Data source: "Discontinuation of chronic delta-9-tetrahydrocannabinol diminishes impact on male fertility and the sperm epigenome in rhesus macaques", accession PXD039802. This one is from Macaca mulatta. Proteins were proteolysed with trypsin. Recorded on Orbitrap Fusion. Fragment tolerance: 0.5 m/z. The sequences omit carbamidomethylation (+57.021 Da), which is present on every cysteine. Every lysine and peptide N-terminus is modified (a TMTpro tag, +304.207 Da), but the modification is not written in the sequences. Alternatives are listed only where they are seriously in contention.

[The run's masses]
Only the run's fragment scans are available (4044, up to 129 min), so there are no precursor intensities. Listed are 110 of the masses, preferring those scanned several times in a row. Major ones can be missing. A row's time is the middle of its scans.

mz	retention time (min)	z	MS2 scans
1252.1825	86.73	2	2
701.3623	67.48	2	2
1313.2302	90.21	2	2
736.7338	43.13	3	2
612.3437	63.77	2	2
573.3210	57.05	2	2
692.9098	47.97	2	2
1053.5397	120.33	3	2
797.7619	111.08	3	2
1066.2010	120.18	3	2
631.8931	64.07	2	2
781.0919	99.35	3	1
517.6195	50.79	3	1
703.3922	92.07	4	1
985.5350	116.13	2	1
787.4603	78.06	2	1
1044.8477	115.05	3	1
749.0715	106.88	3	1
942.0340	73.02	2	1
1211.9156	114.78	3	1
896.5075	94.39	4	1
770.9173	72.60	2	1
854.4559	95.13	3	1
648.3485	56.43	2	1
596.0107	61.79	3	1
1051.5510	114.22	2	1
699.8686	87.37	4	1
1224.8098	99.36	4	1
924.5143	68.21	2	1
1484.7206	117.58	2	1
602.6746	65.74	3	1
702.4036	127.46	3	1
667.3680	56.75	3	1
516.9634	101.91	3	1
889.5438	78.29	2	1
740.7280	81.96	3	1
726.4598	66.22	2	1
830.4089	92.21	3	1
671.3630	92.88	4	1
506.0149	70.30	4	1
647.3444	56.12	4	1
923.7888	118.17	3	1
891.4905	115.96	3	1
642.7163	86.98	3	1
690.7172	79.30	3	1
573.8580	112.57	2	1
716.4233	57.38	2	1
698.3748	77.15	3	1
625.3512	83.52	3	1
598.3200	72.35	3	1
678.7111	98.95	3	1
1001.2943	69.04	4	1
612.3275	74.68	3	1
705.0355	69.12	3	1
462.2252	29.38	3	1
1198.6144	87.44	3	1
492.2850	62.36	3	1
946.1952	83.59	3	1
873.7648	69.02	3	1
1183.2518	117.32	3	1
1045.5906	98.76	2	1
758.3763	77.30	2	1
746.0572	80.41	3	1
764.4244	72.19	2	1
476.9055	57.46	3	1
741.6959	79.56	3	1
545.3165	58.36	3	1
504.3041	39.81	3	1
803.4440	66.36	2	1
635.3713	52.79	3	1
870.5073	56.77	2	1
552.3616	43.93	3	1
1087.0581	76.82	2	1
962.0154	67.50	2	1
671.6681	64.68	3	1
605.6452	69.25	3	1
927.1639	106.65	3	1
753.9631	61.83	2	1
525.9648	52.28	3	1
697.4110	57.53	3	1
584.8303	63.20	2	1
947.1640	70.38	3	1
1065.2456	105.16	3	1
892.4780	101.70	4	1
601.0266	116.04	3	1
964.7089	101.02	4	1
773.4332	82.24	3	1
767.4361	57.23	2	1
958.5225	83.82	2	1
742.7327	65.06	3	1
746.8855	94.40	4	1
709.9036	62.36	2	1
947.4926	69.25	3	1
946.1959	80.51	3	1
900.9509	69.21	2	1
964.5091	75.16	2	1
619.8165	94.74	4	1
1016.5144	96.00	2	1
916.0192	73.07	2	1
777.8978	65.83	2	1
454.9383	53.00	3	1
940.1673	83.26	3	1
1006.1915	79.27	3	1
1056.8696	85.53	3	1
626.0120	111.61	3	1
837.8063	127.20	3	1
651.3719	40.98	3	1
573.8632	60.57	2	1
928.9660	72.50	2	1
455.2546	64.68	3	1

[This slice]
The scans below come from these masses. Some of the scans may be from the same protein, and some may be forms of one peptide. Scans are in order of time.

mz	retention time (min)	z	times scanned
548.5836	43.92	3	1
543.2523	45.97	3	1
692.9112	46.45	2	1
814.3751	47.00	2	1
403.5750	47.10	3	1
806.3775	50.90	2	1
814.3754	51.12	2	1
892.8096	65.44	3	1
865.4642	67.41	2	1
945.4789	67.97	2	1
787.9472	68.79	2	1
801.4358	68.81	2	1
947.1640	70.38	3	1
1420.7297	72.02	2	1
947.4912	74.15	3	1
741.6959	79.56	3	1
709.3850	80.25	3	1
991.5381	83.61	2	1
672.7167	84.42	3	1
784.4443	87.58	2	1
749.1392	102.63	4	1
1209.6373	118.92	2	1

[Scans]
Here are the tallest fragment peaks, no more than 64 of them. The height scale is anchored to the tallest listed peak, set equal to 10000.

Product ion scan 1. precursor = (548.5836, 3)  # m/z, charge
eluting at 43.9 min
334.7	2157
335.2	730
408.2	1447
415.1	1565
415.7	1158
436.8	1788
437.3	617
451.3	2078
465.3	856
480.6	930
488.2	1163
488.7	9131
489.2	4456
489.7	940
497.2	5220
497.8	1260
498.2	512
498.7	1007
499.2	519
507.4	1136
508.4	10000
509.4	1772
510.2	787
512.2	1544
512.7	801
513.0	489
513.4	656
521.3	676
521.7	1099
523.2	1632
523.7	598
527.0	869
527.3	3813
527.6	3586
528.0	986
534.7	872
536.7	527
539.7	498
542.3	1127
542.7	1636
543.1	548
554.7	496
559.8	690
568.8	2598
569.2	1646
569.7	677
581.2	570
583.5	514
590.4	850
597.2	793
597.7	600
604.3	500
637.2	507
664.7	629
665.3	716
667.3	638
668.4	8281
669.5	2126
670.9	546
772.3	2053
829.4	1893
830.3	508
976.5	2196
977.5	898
What each peak is: 451.3 = y1 | 508.4 = y2 | 668.4 = y3 | 334.7 = y3^2 | 408.2 = y4^2 | 436.8 = y5^2 | 590.4 = y7^2 | 465.3 = b1 | 772.3 = b3 | 829.4 = b4 | 415.1 = b4^2 | 976.5 = b5 | 488.7 = b5^2 | 568.8 = b6^2 | 559.8 = b6-18^2 | 542.7 = precursor-18^3 | 509.4 = y2 13C | 669.5 = y3 13C | 830.3 = b4 13C | 977.5 = b5 13C
Proposed sequence: CCM[Oxidation]GM[Oxidation]CGK
Chance of being right: 0.99

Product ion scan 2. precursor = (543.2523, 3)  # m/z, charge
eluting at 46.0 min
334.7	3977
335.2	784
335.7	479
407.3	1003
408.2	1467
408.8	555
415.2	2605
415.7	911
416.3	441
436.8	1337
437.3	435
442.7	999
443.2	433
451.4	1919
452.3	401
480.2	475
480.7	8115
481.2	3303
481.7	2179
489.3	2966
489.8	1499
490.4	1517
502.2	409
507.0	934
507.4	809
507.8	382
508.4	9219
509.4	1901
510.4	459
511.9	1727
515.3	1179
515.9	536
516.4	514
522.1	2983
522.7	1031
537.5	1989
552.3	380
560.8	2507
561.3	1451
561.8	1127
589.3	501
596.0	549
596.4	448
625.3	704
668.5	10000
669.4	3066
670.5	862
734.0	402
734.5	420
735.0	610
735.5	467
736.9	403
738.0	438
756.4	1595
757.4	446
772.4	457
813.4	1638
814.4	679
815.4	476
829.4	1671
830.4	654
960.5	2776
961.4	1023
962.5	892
Compared with scan 1, the neutral mass is about 15.99 Da lighter. Shared peaks include that scan's y1, y2, y3, y3^2, y4^2 and y5^2. Moved by the same mass, divided by the ion's charge: that scan's b3 to 756.4, b4 to 813.4, b4^2 to 407.3, b5 to 960.5, b5^2 to 480.7.
What each peak is: 451.4 = y1 | 508.4 = y2 | 668.5 = y3 | 334.7 = y3^2 | 408.2 = y4^2 | 436.8 = y5^2 | 502.2 = y6^2 | 625.3 = b2 | 756.4 = b3 | 813.4 = b4 | 407.3 = b4^2 | 960.5 = b5 | 480.7 = b5^2 | 560.8 = b6^2 | 589.3 = b7^2 | 537.5 = precursor-18^3 | 452.3 = y1 13C | 509.4 = y2 13C | 669.4 = y3 13C | 757.4 = b3 13C | 814.4 = b4 13C | 961.4 = b5 13C
Proposed sequence: CCMGM[Oxidation]CGK
Chance of being right: 0.90
Could also be: CCM[Oxidation]GMCGK - 0.05
The peaks do not settle the modification site.

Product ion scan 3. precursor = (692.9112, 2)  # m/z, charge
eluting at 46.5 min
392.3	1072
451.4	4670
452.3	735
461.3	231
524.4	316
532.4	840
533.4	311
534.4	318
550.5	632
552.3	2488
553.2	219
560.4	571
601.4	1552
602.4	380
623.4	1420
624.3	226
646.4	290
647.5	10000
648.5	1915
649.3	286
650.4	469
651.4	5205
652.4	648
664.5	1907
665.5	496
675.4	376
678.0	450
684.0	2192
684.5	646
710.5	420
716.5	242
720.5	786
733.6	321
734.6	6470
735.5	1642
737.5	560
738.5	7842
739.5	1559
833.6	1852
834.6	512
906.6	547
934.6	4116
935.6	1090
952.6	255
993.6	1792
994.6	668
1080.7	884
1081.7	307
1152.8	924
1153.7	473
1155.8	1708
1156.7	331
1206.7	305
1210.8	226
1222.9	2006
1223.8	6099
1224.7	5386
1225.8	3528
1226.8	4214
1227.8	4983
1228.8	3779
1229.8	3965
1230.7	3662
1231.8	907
What each peak is: 451.4 = y1 | 550.5 = y2 | 647.5 = y3 | 734.6 = y4 | 833.6 = y5 | 993.6 = y6 | 392.3 = b1 | 552.3 = b2 | 651.4 = b3 | 738.5 = b4 | 934.6 = b6 | 532.4 = y2-18 | 716.5 = y4-18 | 534.4 = b2-18 | 720.5 = b4-18 | 524.4 = a2 | 623.4 = a3 | 710.5 = a4 | 906.6 = a6 | 684.0 = precursor-18^2 | 452.3 = y1 13C | 553.2 = b2 13C | 648.5 = y3 13C | 652.4 = b3 13C | 735.5 = y4 13C | 739.5 = b4 13C | 834.6 = y5 13C | 935.6 = b6 13C | 994.6 = y6 13C
Proposed sequence: SCVSPVK
Chance of being right: 0.99

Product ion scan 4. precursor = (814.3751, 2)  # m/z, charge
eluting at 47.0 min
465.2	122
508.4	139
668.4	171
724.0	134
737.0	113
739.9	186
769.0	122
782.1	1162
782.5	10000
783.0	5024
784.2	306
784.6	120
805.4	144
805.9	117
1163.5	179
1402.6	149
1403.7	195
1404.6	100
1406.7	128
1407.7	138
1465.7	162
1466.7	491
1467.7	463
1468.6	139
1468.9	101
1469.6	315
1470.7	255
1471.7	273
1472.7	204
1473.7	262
What each peak is: 508.4 = y2 | 668.4 = y3
Proposed sequence: CCMGM[Oxidation]CGK
Chance of being right: 0.55
Could also be: CCM[Oxidation]GMCGK - 0.35
The peaks do not settle the modification site.

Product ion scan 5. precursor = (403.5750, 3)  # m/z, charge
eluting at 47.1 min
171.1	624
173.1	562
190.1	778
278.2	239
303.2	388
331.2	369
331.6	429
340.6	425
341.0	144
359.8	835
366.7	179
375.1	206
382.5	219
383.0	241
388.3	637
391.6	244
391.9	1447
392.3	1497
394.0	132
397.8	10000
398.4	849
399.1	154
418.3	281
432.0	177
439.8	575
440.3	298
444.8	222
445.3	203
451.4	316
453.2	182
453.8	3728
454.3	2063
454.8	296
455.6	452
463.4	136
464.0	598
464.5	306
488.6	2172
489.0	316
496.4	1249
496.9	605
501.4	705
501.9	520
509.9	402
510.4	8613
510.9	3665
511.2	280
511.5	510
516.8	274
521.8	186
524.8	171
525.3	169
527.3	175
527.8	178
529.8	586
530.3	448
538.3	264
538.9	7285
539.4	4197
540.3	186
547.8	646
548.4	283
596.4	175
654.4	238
What each peak is: 190.1 = y2 | 303.2 = y3 | 654.4 = y6 | 418.3 = b1 | 453.8 = b5^2 | 510.4 = b6^2 | 538.9 = b7^2 | 359.8 = b7^3
Proposed sequence: LHTHLIGN
Chance of being right: 0.95

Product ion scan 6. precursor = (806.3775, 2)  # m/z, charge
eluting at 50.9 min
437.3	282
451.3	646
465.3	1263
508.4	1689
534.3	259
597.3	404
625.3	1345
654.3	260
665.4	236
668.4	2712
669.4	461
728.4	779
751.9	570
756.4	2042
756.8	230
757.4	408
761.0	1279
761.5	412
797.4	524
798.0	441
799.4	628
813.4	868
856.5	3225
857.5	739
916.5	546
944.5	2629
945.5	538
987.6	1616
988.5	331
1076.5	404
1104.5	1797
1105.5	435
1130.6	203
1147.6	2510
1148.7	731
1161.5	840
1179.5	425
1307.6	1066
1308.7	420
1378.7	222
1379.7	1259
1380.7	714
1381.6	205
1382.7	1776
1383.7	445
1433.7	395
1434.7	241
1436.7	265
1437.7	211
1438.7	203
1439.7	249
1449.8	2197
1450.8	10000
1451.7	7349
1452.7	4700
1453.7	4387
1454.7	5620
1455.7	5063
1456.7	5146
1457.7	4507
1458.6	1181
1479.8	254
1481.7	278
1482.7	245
Against scan 2, this peptide measures about 15.99 Da lighter. The peaks in common include scan 2's b2, b3, b4, y1, y2 and y3. Moved by the same mass: that scan's b5 to 944.5.
What each peak is: 451.3 = y1 | 508.4 = y2 | 668.4 = y3 | 799.4 = y4 | 856.5 = y5 | 987.6 = y6 | 1147.6 = y7 | 465.3 = b1 | 625.3 = b2 | 756.4 = b3 | 813.4 = b4 | 944.5 = b5 | 1104.5 = b6 | 1161.5 = b7 | 1130.6 = y7-17 | 437.3 = a1 | 597.3 = a2 | 728.4 = a3 | 916.5 = a5 | 1076.5 = a6 | 797.4 = precursor-18^2 | 669.4 = y3 13C | 857.5 = y5 13C | 945.5 = b5 13C | 988.5 = y6 13C | 1105.5 = b6 13C | 1148.7 = y7 13C
Proposed sequence: CCMGMCGK
Chance of being right: 0.99

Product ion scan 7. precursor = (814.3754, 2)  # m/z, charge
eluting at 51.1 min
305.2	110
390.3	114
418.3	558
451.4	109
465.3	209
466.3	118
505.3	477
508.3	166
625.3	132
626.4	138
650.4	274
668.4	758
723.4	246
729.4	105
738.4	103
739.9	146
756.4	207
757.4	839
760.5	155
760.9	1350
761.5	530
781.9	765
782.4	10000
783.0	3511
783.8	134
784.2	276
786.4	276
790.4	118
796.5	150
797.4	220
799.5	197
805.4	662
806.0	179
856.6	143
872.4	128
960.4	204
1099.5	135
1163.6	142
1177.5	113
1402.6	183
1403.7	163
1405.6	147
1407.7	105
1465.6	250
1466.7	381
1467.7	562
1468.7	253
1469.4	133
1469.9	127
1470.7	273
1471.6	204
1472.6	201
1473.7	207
Same neutral mass as scan 2, in a different charge state, but 5 min later. Shared peaks include scan 2's b3, b5 and y3.
What each peak is: 668.4 = y3 | 465.3 = b1 | 756.4 = b3 | 960.4 = b5 | 650.4 = y3-18 | 797.4 = y4-18 | 805.4 = precursor-18^2
Proposed sequence: CCMGM[Oxidation]CGK
Chance of being right: 0.80
Could also be: CCM[Oxidation]GMCGK - 0.10
The peaks do not settle the modification site.

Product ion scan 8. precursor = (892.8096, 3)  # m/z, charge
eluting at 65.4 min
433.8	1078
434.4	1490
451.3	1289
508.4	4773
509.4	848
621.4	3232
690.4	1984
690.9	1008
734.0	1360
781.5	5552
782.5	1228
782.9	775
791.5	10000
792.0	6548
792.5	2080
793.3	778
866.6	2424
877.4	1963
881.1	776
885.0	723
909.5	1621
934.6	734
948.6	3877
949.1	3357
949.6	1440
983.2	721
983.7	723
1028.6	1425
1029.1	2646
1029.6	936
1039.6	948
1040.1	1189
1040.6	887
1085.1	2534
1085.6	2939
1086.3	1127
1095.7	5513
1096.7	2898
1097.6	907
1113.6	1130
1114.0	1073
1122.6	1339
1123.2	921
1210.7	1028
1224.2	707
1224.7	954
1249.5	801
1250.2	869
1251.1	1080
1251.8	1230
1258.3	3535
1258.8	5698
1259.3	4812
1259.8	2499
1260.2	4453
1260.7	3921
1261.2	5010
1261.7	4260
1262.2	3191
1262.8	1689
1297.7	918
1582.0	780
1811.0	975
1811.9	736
What each peak is: 451.3 = y1 | 508.4 = y2 | 621.4 = y3 | 781.5 = y4 | 909.5 = y5 | 1095.7 = y6 | 1210.7 = y7 | 1297.7 = y8 | 793.3 = y10^2 | 1811.0 = y12 | 866.6 = b2 | 433.8 = b2^2 | 1251.8 = b5 | 690.4 = b6^2 | 734.0 = b7^2 | 1582.0 = b8 | 791.5 = b8^2 | 948.6 = b10^2 | 1028.6 = b11^2 | 1085.1 = b12^2 | 1114.0 = b13^2 | 509.4 = y2 13C | 782.5 = y4 13C | 1096.7 = y6 13C | 1811.9 = y12 13C
Proposed sequence: EKPQCQSDWQCLGK
Chance of being right: 0.99

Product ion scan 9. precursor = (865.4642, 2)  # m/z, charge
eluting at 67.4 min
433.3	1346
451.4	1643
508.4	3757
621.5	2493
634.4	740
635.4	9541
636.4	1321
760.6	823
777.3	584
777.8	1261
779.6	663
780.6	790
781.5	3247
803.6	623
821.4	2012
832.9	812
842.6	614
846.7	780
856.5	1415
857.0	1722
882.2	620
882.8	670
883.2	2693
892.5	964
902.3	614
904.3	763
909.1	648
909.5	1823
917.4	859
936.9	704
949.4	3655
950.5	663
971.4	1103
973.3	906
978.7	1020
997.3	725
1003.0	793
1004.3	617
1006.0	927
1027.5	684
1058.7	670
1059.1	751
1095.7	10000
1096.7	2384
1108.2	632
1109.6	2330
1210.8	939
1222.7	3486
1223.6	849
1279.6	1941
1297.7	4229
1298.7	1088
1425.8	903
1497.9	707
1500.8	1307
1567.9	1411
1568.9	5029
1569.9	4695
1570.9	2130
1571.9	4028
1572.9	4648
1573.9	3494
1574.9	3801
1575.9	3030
Relative to scan 8, this peptide measures about 946.49 Da lighter. Shared peaks include that scan's y1, y2, y3, y4, y5, y6, y7 and y8. Shifted by that mass: that scan's b8 to 635.4 (b3 here).
What each peak is: 451.4 = y1 | 508.4 = y2 | 621.5 = y3 | 781.5 = y4 | 909.5 = y5 | 1095.7 = y6 | 1210.8 = y7 | 1297.7 = y8 | 433.3 = b1 | 635.4 = b3 | 821.4 = b4 | 949.4 = b5 | 1109.6 = b6 | 1222.7 = b7 | 1279.6 = b8 | 892.5 = y5-17 | 803.6 = b4-18 | 856.5 = precursor-18^2 | 636.4 = b3 13C | 950.5 = b5 13C | 1096.7 = y6 13C | 1223.6 = b7 13C | 1298.7 = y8 13C
Proposed sequence: QSDWQCLGK
Chance of being right: 0.99

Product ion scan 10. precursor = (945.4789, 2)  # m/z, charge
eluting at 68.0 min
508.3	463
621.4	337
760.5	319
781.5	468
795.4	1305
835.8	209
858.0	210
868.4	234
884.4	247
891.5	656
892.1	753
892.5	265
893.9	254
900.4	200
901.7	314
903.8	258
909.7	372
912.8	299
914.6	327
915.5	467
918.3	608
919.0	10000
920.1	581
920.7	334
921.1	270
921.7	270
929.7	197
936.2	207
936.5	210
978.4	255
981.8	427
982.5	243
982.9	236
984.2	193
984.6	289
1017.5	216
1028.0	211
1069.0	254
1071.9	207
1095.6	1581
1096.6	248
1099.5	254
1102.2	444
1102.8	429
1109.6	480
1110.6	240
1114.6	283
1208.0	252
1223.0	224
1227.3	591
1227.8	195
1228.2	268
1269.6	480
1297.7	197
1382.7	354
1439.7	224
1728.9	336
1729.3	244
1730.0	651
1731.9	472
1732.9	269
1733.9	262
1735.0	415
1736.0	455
Relative to scan 9, the neutral mass is about 160.03 Da heavier. The peaks in common include that scan's y2, y3, y4, y5, y6 and y8. Moved by the same mass: scan 9's b3 to 795.4 (b4 here), b5 to 1109.6 (b6 here), b6 to 1269.6 (b7 here), b7 to 1382.7 (b8 here), b8 to 1439.7 (b9 here).
What each peak is: 508.3 = y2 | 621.4 = y3 | 781.5 = y4 | 909.7 = y5 | 1095.6 = y6 | 1297.7 = y8 | 795.4 = b4 | 1109.6 = b6 | 1269.6 = b7 | 1382.7 = b8 | 1439.7 = b9 | 891.5 = y5-18 | 936.5 = precursor-18^2 | 1096.6 = y6 13C | 1110.6 = b6 13C
Proposed sequence: CQSDWQCLGK
Chance of being right: 0.99

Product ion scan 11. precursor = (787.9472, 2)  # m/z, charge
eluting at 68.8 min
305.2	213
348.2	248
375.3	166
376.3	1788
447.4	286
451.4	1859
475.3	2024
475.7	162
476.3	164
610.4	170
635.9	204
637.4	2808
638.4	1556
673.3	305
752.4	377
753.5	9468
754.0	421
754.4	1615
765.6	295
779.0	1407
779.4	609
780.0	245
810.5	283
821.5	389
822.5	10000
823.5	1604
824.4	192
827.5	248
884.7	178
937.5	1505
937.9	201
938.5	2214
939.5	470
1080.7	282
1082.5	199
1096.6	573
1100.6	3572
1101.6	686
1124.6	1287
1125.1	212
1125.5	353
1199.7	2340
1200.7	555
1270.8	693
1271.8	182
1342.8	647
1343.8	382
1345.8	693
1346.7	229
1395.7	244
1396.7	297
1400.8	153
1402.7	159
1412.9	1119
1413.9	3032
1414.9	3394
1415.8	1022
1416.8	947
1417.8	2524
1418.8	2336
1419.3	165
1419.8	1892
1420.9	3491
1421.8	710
What each peak is: 451.4 = y1 | 753.5 = y4 | 1199.7 = y8 | 376.3 = b1 | 822.5 = b5 | 1124.6 = b8 | 348.2 = a1 | 1096.6 = a8 | 779.0 = precursor-18^2 | 823.5 = b5 13C | 1200.7 = y8 13C
Proposed sequence: AFIDANGMK
Chance of being right: 0.90

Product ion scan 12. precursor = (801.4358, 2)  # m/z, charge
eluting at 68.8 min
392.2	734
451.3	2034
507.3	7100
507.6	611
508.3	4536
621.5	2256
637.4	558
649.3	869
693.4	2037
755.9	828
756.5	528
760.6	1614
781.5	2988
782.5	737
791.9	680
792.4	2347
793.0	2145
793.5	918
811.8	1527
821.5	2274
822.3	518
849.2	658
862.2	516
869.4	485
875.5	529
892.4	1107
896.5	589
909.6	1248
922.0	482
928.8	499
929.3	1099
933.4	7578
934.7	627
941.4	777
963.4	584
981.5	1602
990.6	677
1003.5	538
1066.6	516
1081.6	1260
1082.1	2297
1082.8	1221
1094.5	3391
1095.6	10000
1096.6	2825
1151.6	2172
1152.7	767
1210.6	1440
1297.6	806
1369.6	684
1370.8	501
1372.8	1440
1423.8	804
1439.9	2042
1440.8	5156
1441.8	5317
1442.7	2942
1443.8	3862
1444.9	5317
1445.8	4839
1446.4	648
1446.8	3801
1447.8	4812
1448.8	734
Relative to scan 9, the neutral mass is about 128.06 Da lighter. Recurring here: that scan's y1, y3, y4, y5, y6 and y7. Moved by the same mass: that scan's b3 to 507.3 (b2 here), b4 to 693.4 (b3 here), b5 to 821.5 (b4 here), b6 to 981.5 (b5 here), b7 to 1094.5 (b6 here).
What each peak is: 451.3 = y1 | 621.5 = y3 | 781.5 = y4 | 909.6 = y5 | 1095.6 = y6 | 1210.6 = y7 | 392.2 = b1 | 507.3 = b2 | 693.4 = b3 | 821.5 = b4 | 981.5 = b5 | 1094.5 = b6 | 1151.6 = b7 | 892.4 = y5-17 | 963.4 = b5-18 | 1066.6 = a6 | 792.4 = precursor-18^2 | 782.5 = y4 13C | 822.3 = b4 13C | 1096.6 = y6 13C | 1152.7 = b7 13C
Proposed sequence: SDWQCLGK
Chance of being right: 0.99

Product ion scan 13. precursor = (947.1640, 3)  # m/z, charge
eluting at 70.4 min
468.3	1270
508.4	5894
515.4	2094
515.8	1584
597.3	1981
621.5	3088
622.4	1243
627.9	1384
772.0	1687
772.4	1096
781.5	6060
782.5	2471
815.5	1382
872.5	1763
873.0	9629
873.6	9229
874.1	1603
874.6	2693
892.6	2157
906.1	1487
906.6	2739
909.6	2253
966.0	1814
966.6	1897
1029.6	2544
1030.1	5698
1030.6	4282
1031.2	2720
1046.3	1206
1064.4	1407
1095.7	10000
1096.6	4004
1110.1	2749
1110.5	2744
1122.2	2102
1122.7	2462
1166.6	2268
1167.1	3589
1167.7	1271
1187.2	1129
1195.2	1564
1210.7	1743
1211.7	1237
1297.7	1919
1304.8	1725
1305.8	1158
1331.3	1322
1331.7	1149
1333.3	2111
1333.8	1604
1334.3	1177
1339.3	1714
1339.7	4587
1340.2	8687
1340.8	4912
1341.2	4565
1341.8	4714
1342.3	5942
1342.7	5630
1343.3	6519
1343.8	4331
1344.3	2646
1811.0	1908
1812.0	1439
Compared with scan 8, this peptide measures about 163.06 Da heavier. The peaks in common include that scan's y2, y3, y4, y5, y6, y7, y8 and y12. Shifted by that mass, divided by the ion's charge: that scan's b2 to 1029.6 (b3 here), b2^2 to 515.4 (b3^2 here), b6^2 to 772.0 (b7^2 here), b7^2 to 815.5 (b8^2 here), b8^2 to 873.0 (b9^2 here).
What each peak is: 508.4 = y2 | 621.5 = y3 | 781.5 = y4 | 909.6 = y5 | 1095.7 = y6 | 1210.7 = y7 | 1297.7 = y8 | 1811.0 = y12 | 906.1 = y12^2 | 1122.2 = y13^2 | 468.3 = b1 | 597.3 = b2 | 1029.6 = b3 | 515.4 = b3^2 | 627.9 = b5^2 | 772.0 = b7^2 | 815.5 = b8^2 | 873.0 = b9^2 | 966.0 = b10^2 | 1030.1 = b11^2 | 1110.1 = b12^2 | 1166.6 = b13^2 | 1195.2 = b14^2 | 892.6 = y5-17 | 622.4 = y3 13C | 782.5 = y4 13C | 1096.6 = y6 13C | 1211.7 = y7 13C | 1812.0 = y12 13C
Proposed sequence: YEKPQCQSDWQCLGK
Chance of being right: 0.99

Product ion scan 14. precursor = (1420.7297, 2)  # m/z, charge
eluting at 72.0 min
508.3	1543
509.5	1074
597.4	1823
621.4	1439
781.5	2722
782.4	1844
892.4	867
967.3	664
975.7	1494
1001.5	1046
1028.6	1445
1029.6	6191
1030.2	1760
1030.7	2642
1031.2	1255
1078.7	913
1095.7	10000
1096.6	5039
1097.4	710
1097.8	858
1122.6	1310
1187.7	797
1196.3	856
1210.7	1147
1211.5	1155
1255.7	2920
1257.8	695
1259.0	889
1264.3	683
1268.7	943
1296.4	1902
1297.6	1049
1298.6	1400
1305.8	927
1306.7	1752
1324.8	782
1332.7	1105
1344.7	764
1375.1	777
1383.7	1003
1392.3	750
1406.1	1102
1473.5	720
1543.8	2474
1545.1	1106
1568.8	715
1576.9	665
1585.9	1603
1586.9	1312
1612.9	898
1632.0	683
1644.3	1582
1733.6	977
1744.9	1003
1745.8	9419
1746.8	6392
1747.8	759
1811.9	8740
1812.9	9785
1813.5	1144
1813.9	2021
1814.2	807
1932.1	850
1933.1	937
Compared with scan 13, this peptide measures about 0.97 Da heavier. Shared peaks include that scan's b3, y2, y3, y4, y6, y7, y8 and y13^2.
What each peak is: 508.3 = y2 | 621.4 = y3 | 781.5 = y4 | 1095.7 = y6 | 1210.7 = y7 | 1297.6 = y8 | 1811.9 = y12 | 1122.6 = y13^2 | 597.4 = b2 | 1029.6 = b3 | 1255.7 = b5 | 1543.8 = b7 | 1745.8 = b9 | 1568.8 = y10-17 | 1612.9 = b8-18 | 1001.5 = a3 | 1096.6 = y6 13C | 1746.8 = b9 13C | 1812.9 = y12 13C
Proposed sequence: YEKPQ[Deamidated]CQSDWQCLGK
Chance of being right: 0.90
Could also be: YEKPQCQ[Deamidated]SDWQCLGK - 0.10
The peaks do not settle the modification site.

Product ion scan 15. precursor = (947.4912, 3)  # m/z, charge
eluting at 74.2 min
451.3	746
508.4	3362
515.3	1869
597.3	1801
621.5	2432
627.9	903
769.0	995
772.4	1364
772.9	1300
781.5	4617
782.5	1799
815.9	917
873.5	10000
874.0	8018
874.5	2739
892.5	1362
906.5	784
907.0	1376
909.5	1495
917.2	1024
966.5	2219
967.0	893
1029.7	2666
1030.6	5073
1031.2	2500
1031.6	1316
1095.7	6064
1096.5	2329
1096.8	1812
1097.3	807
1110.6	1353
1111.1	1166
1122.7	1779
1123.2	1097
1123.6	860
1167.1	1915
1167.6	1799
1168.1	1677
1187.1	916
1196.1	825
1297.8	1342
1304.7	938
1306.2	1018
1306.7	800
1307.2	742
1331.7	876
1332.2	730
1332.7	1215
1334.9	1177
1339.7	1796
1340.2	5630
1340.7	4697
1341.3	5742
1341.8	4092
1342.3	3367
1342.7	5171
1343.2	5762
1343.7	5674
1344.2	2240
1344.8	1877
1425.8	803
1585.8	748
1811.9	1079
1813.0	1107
Same neutral mass as scan 14, in a different charge state, but 2 min later. Shared peaks include scan 14's b3, y2, y3, y4, y6, y8, y12 and y13^2.
What each peak is: 451.3 = y1 | 508.4 = y2 | 621.5 = y3 | 781.5 = y4 | 909.5 = y5 | 1095.7 = y6 | 1297.8 = y8 | 1425.8 = y9 | 1585.8 = y10 | 1811.9 = y12 | 906.5 = y12^2 | 1122.7 = y13^2 | 597.3 = b2 | 1029.7 = b3 | 515.3 = b3^2 | 772.4 = b7^2 | 815.9 = b8^2 | 873.5 = b9^2 | 966.5 = b10^2 | 1030.6 = b11^2 | 1110.6 = b12^2 | 1167.1 = b13^2 | 892.5 = y5-17 | 782.5 = y4 13C | 1096.5 = y6 13C | 1813.0 = y12 13C
Proposed sequence: YEKPQ[Deamidated]CQSDWQCLGK
Chance of being right: 0.55
Could also be: YEKPQCQ[Deamidated]SDWQCLGK - 0.40
The peaks do not settle the modification site.

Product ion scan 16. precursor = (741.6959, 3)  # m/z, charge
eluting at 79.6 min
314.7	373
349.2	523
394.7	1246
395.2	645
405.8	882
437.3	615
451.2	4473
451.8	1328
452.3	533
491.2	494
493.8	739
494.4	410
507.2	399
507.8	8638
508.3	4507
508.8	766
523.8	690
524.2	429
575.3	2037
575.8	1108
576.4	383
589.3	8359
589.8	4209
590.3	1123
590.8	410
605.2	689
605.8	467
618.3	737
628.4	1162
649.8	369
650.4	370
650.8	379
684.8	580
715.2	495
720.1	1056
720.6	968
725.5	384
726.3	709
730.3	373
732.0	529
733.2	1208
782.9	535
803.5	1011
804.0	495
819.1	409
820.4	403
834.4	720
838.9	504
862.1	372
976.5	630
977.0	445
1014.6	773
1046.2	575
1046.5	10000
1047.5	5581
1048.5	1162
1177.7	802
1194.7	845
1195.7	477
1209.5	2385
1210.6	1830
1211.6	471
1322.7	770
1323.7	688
What each peak is: 618.3 = y4 | 733.2 = y5 | 834.4 = y6 | 1046.5 = y8 | 523.8 = y8^2 | 1209.5 = y9 | 1322.7 = y10 | 491.2 = b2 | 628.4 = b3 | 394.7 = b4^2 | 451.2 = b5^2 | 1014.6 = b6 | 507.8 = b6^2 | 1177.7 = b7 | 589.3 = b7^2 | 803.5 = b11^2 | 976.5 = b13^2 | 1047.5 = y8 13C | 1210.6 = y9 13C | 1323.7 = y10 13C
Proposed sequence: SVHCLLYPDTDWCPR
Chance of being right: 0.99

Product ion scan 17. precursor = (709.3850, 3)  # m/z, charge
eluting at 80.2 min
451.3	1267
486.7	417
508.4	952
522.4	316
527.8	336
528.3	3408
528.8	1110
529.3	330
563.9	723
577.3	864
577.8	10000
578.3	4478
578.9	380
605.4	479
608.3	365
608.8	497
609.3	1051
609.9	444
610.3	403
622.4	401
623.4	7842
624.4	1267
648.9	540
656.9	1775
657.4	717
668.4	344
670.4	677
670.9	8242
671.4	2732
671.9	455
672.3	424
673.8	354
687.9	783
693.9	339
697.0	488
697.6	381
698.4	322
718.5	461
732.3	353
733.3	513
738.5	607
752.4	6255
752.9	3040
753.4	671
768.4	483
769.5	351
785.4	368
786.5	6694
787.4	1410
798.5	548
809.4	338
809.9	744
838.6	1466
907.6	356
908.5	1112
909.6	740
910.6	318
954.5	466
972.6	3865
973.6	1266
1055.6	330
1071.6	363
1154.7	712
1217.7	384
What each peak is: 451.3 = y1 | 508.4 = y2 | 623.4 = y3 | 786.5 = y4 | 972.6 = y5 | 1071.6 = y6 | 798.5 = b4 | 1055.6 = b6 | 528.3 = b6^2 | 1154.7 = b7 | 577.8 = b7^2 | 670.9 = b8^2 | 752.4 = b9^2 | 809.9 = b10^2 | 838.6 = b11^2 | 605.4 = y3-18 | 768.4 = y4-18 | 954.5 = y5-18 | 624.4 = y3 13C | 787.4 = y4 13C | 973.6 = y5 13C
Proposed sequence: HWAVEQVWYN[Deamidated]GK
Chance of being right: 0.98

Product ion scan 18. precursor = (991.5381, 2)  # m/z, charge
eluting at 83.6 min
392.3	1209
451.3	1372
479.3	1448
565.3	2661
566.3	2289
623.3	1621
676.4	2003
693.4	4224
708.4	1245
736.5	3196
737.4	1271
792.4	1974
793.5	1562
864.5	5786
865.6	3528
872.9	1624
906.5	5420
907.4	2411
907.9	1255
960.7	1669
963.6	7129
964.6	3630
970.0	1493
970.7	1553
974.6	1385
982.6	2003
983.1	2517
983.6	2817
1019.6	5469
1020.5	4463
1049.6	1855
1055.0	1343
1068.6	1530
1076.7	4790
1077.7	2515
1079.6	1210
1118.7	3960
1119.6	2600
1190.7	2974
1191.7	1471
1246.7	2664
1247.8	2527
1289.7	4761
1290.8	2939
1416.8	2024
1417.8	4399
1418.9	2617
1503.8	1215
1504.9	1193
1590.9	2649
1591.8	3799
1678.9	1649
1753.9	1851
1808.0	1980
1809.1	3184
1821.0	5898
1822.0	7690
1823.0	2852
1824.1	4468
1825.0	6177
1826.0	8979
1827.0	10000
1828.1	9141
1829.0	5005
What each peak is: 565.3 = y5 | 693.4 = y6 | 792.4 = y7 | 906.5 = y8 | 1019.6 = y9 | 1118.7 = y10 | 1246.7 = y11 | 1416.8 = y13 | 1503.8 = y14 | 1590.9 = y15 | 392.3 = b1 | 479.3 = b2 | 566.3 = b3 | 623.3 = b4 | 736.5 = b5 | 864.5 = b6 | 963.6 = b7 | 1076.7 = b8 | 1190.7 = b9 | 1289.7 = b10 | 1417.8 = b11 | 1678.9 = b14 | 1808.0 = b15 | 676.4 = y6-17 | 451.3 = a2 | 708.4 = a5 | 982.6 = precursor-18^2 | 737.4 = b5 13C | 865.6 = b6 13C | 907.4 = y8 13C | 964.6 = b7 13C | 1020.5 = y9 13C | 1077.7 = b8 13C | 1119.6 = y10 13C | 1191.7 = b9 13C | 1247.8 = y11 13C | 1290.8 = b10 13C | 1418.9 = b11 13C | 1504.9 = y14 13C
Proposed sequence: SSSGLQVLNVQFGGER
Chance of being right: 0.99

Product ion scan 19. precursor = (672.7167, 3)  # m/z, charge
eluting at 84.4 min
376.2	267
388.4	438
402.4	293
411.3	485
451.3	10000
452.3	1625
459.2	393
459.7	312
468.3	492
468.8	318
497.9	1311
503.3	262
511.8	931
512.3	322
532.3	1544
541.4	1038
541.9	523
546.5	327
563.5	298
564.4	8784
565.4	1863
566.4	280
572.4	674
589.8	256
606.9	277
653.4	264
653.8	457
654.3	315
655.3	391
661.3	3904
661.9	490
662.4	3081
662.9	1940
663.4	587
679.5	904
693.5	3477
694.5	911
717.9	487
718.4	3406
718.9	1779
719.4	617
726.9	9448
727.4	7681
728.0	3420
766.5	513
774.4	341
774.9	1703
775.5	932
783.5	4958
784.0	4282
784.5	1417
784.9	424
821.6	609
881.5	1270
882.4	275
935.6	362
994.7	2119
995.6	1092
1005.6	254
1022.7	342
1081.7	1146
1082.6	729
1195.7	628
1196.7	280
What each peak is: 451.3 = y1 | 564.4 = y2 | 693.5 = y3 | 821.6 = y4 | 411.3 = y4^2 | 935.6 = y5 | 468.3 = y5^2 | 1022.7 = y6 | 511.8 = y6^2 | 376.2 = b1 | 679.5 = b4 | 766.5 = b5 | 881.5 = b6 | 994.7 = b7 | 497.9 = b7^2 | 1081.7 = b8 | 541.4 = b8^2 | 1195.7 = b9 | 726.9 = b11^2 | 783.5 = b12^2 | 546.5 = y2-18 | 1005.6 = y6-17 | 653.4 = b10-18^2 | 717.9 = b11-18^2 | 774.4 = b12-18^2 | 532.3 = b3 or b8-18^2 | 452.3 = y1 13C | 565.4 = y2 13C | 694.5 = y3 13C | 882.4 = b6 13C | 995.6 = b7 13C | 1082.6 = b8 13C | 1196.7 = b9 13C
Proposed sequence: AGVFSDLSNQELK
Chance of being right: 0.99

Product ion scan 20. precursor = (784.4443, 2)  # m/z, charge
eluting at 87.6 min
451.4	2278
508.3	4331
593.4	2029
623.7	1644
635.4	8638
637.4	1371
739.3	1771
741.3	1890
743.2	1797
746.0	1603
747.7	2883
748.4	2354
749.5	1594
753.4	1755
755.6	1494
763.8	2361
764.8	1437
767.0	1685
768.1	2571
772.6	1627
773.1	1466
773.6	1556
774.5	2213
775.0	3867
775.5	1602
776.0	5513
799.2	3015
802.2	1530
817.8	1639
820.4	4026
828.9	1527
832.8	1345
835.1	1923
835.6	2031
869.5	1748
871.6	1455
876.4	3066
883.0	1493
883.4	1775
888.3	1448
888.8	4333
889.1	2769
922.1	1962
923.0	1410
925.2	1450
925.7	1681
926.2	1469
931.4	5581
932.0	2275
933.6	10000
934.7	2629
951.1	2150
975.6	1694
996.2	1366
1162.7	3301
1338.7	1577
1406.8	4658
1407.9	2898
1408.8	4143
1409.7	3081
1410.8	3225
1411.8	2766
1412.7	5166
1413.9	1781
What each peak is: 593.4 = y5 | 933.6 = y8 | 1162.7 = y10 | 635.4 = b3 | 975.6 = b6 | 775.0 = precursor-18^2 | 934.7 = y8 13C
Proposed sequence: TNDQLVAFLSR
Chance of being right: 0.95

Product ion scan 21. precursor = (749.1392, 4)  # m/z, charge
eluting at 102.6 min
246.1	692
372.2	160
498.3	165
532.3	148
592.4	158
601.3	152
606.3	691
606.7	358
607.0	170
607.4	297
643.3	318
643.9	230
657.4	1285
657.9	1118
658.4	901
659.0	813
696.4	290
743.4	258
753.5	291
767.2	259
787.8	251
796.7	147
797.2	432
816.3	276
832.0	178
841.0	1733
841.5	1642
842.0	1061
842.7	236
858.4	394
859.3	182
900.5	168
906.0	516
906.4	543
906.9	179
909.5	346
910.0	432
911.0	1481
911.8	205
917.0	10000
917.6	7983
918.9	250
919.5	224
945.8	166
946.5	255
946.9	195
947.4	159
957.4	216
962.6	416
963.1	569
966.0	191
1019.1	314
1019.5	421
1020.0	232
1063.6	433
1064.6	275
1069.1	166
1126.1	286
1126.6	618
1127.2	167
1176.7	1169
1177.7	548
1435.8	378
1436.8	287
What each peak is: 246.1 = y2 | 606.3 = y6 | 743.4 = y7 | 858.4 = y8 | 957.4 = y9 | 841.0 = y16^2 | 909.5 = y17^2 | 696.4 = b3 | 753.5 = b4 | 1063.6 = b6 | 1176.7 = b7 | 906.0 = b13^2 | 962.6 = b14^2 | 1019.1 = b15^2 | 1126.1 = b17^2 | 917.0 = b22^3 | 911.0 = b22-18^3 | 859.3 = y8 13C | 1064.6 = b6 13C | 1177.7 = b7 13C
Proposed sequence: YVEGYFLHPTGLELLVDHGSTDAR
Chance of being right: 0.99

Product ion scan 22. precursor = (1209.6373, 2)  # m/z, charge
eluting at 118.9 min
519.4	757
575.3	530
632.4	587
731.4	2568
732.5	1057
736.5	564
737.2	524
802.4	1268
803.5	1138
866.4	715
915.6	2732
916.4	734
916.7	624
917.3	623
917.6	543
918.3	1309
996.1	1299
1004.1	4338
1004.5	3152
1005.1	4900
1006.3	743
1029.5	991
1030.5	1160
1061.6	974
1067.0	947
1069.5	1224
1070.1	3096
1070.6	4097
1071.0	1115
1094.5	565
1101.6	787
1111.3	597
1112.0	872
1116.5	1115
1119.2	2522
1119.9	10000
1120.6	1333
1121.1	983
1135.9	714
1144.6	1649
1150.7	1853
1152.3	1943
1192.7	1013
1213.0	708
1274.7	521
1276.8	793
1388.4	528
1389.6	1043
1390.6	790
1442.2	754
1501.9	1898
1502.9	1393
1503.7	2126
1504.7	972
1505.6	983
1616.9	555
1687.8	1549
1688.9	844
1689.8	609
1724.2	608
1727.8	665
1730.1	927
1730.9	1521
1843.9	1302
What each peak is: 575.3 = y4 | 1030.5 = y8 | 1274.7 = y10 | 1389.6 = y11 | 1503.7 = y12 | 1687.8 = y14 | 519.4 = b2 | 632.4 = b3 | 731.4 = b4 | 915.6 = b6 | 1029.5 = b7 | 1144.6 = b8 | 1501.9 = b11 | 1730.1 = b13 | 1843.9 = b14 | 802.4 = y6 or b5 | 732.5 = b4 13C | 1390.6 = y11 13C | 1502.9 = b11 13C | 1504.7 = y12 13C | 1688.9 = y14 13C
Proposed sequence: VDIVAINDPFIDLNYMVY
Chance of being right: 0.99

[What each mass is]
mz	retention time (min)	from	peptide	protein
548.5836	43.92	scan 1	CCM[Oxidation]GM[Oxidation]CGK	SLPI
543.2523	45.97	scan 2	CCMGM[Oxidation]CGK (site uncertain)	SLPI
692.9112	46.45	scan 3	SCVSPVK	SLPI
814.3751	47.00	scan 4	CCMGM[Oxidation]CGK (site uncertain)	SLPI
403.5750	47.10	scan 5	LHTHLIGN	Amine oxidase (G7MNG0)
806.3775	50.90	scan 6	CCMGMCGK	SLPI
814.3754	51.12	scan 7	CCMGM[Oxidation]CGK (site uncertain)	SLPI
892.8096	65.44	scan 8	EKPQCQSDWQCLGK	SLPI
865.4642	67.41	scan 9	QSDWQCLGK	SLPI
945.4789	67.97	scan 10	CQSDWQCLGK	SLPI
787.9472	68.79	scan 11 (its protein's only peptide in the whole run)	AFIDANGMK	AGTPBP1 (rests on one peptide)
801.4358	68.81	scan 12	SDWQCLGK	SLPI
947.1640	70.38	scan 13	YEKPQCQSDWQCLGK	SLPI
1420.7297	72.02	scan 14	YEKPQ[Deamidated]CQSDWQCLGK (site uncertain)	SLPI
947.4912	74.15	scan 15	YEKPQ[Deamidated]CQSDWQCLGK (site uncertain)	SLPI
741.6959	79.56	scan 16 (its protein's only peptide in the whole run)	SVHCLLYPDTDWCPR	RFNG (rests on one peptide)
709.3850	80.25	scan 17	HWAVEQVWYN[Deamidated]GK	Amine oxidase (G7MNG0)
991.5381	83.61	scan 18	SSSGLQVLNVQFGGER	Amine oxidase (G7MNG0)
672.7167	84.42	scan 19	AGVFSDLSNQELK	Amine oxidase (G7MNG0)
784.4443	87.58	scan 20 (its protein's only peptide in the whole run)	TNDQLVAFLSR	XYLT1 (rests on one peptide)
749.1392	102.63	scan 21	YVEGYFLHPTGLELLVDHGSTDAR	Amine oxidase (G7MNG0)
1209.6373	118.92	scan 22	VDIVAINDPFIDLNYMVY	GAPDH

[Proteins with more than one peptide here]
- Scans 1, 2, 3, 4, 6, 7, 8, 9, 10, 12, 13, 14 and 15: 7 peptides of WAP four-disulfide core domain protein 5 (SLPI, A0A5F7ZQ54). These scans cover residues 46-60 and 117-131 of its 132 residues.
- Scans 5, 17, 18, 19 and 21: 5 peptides of Amine oxidase (EGK_14339, G7MNG0). These scans cover residues 34-46, 210-245, 334-349 and 505-512 of its 755 residues.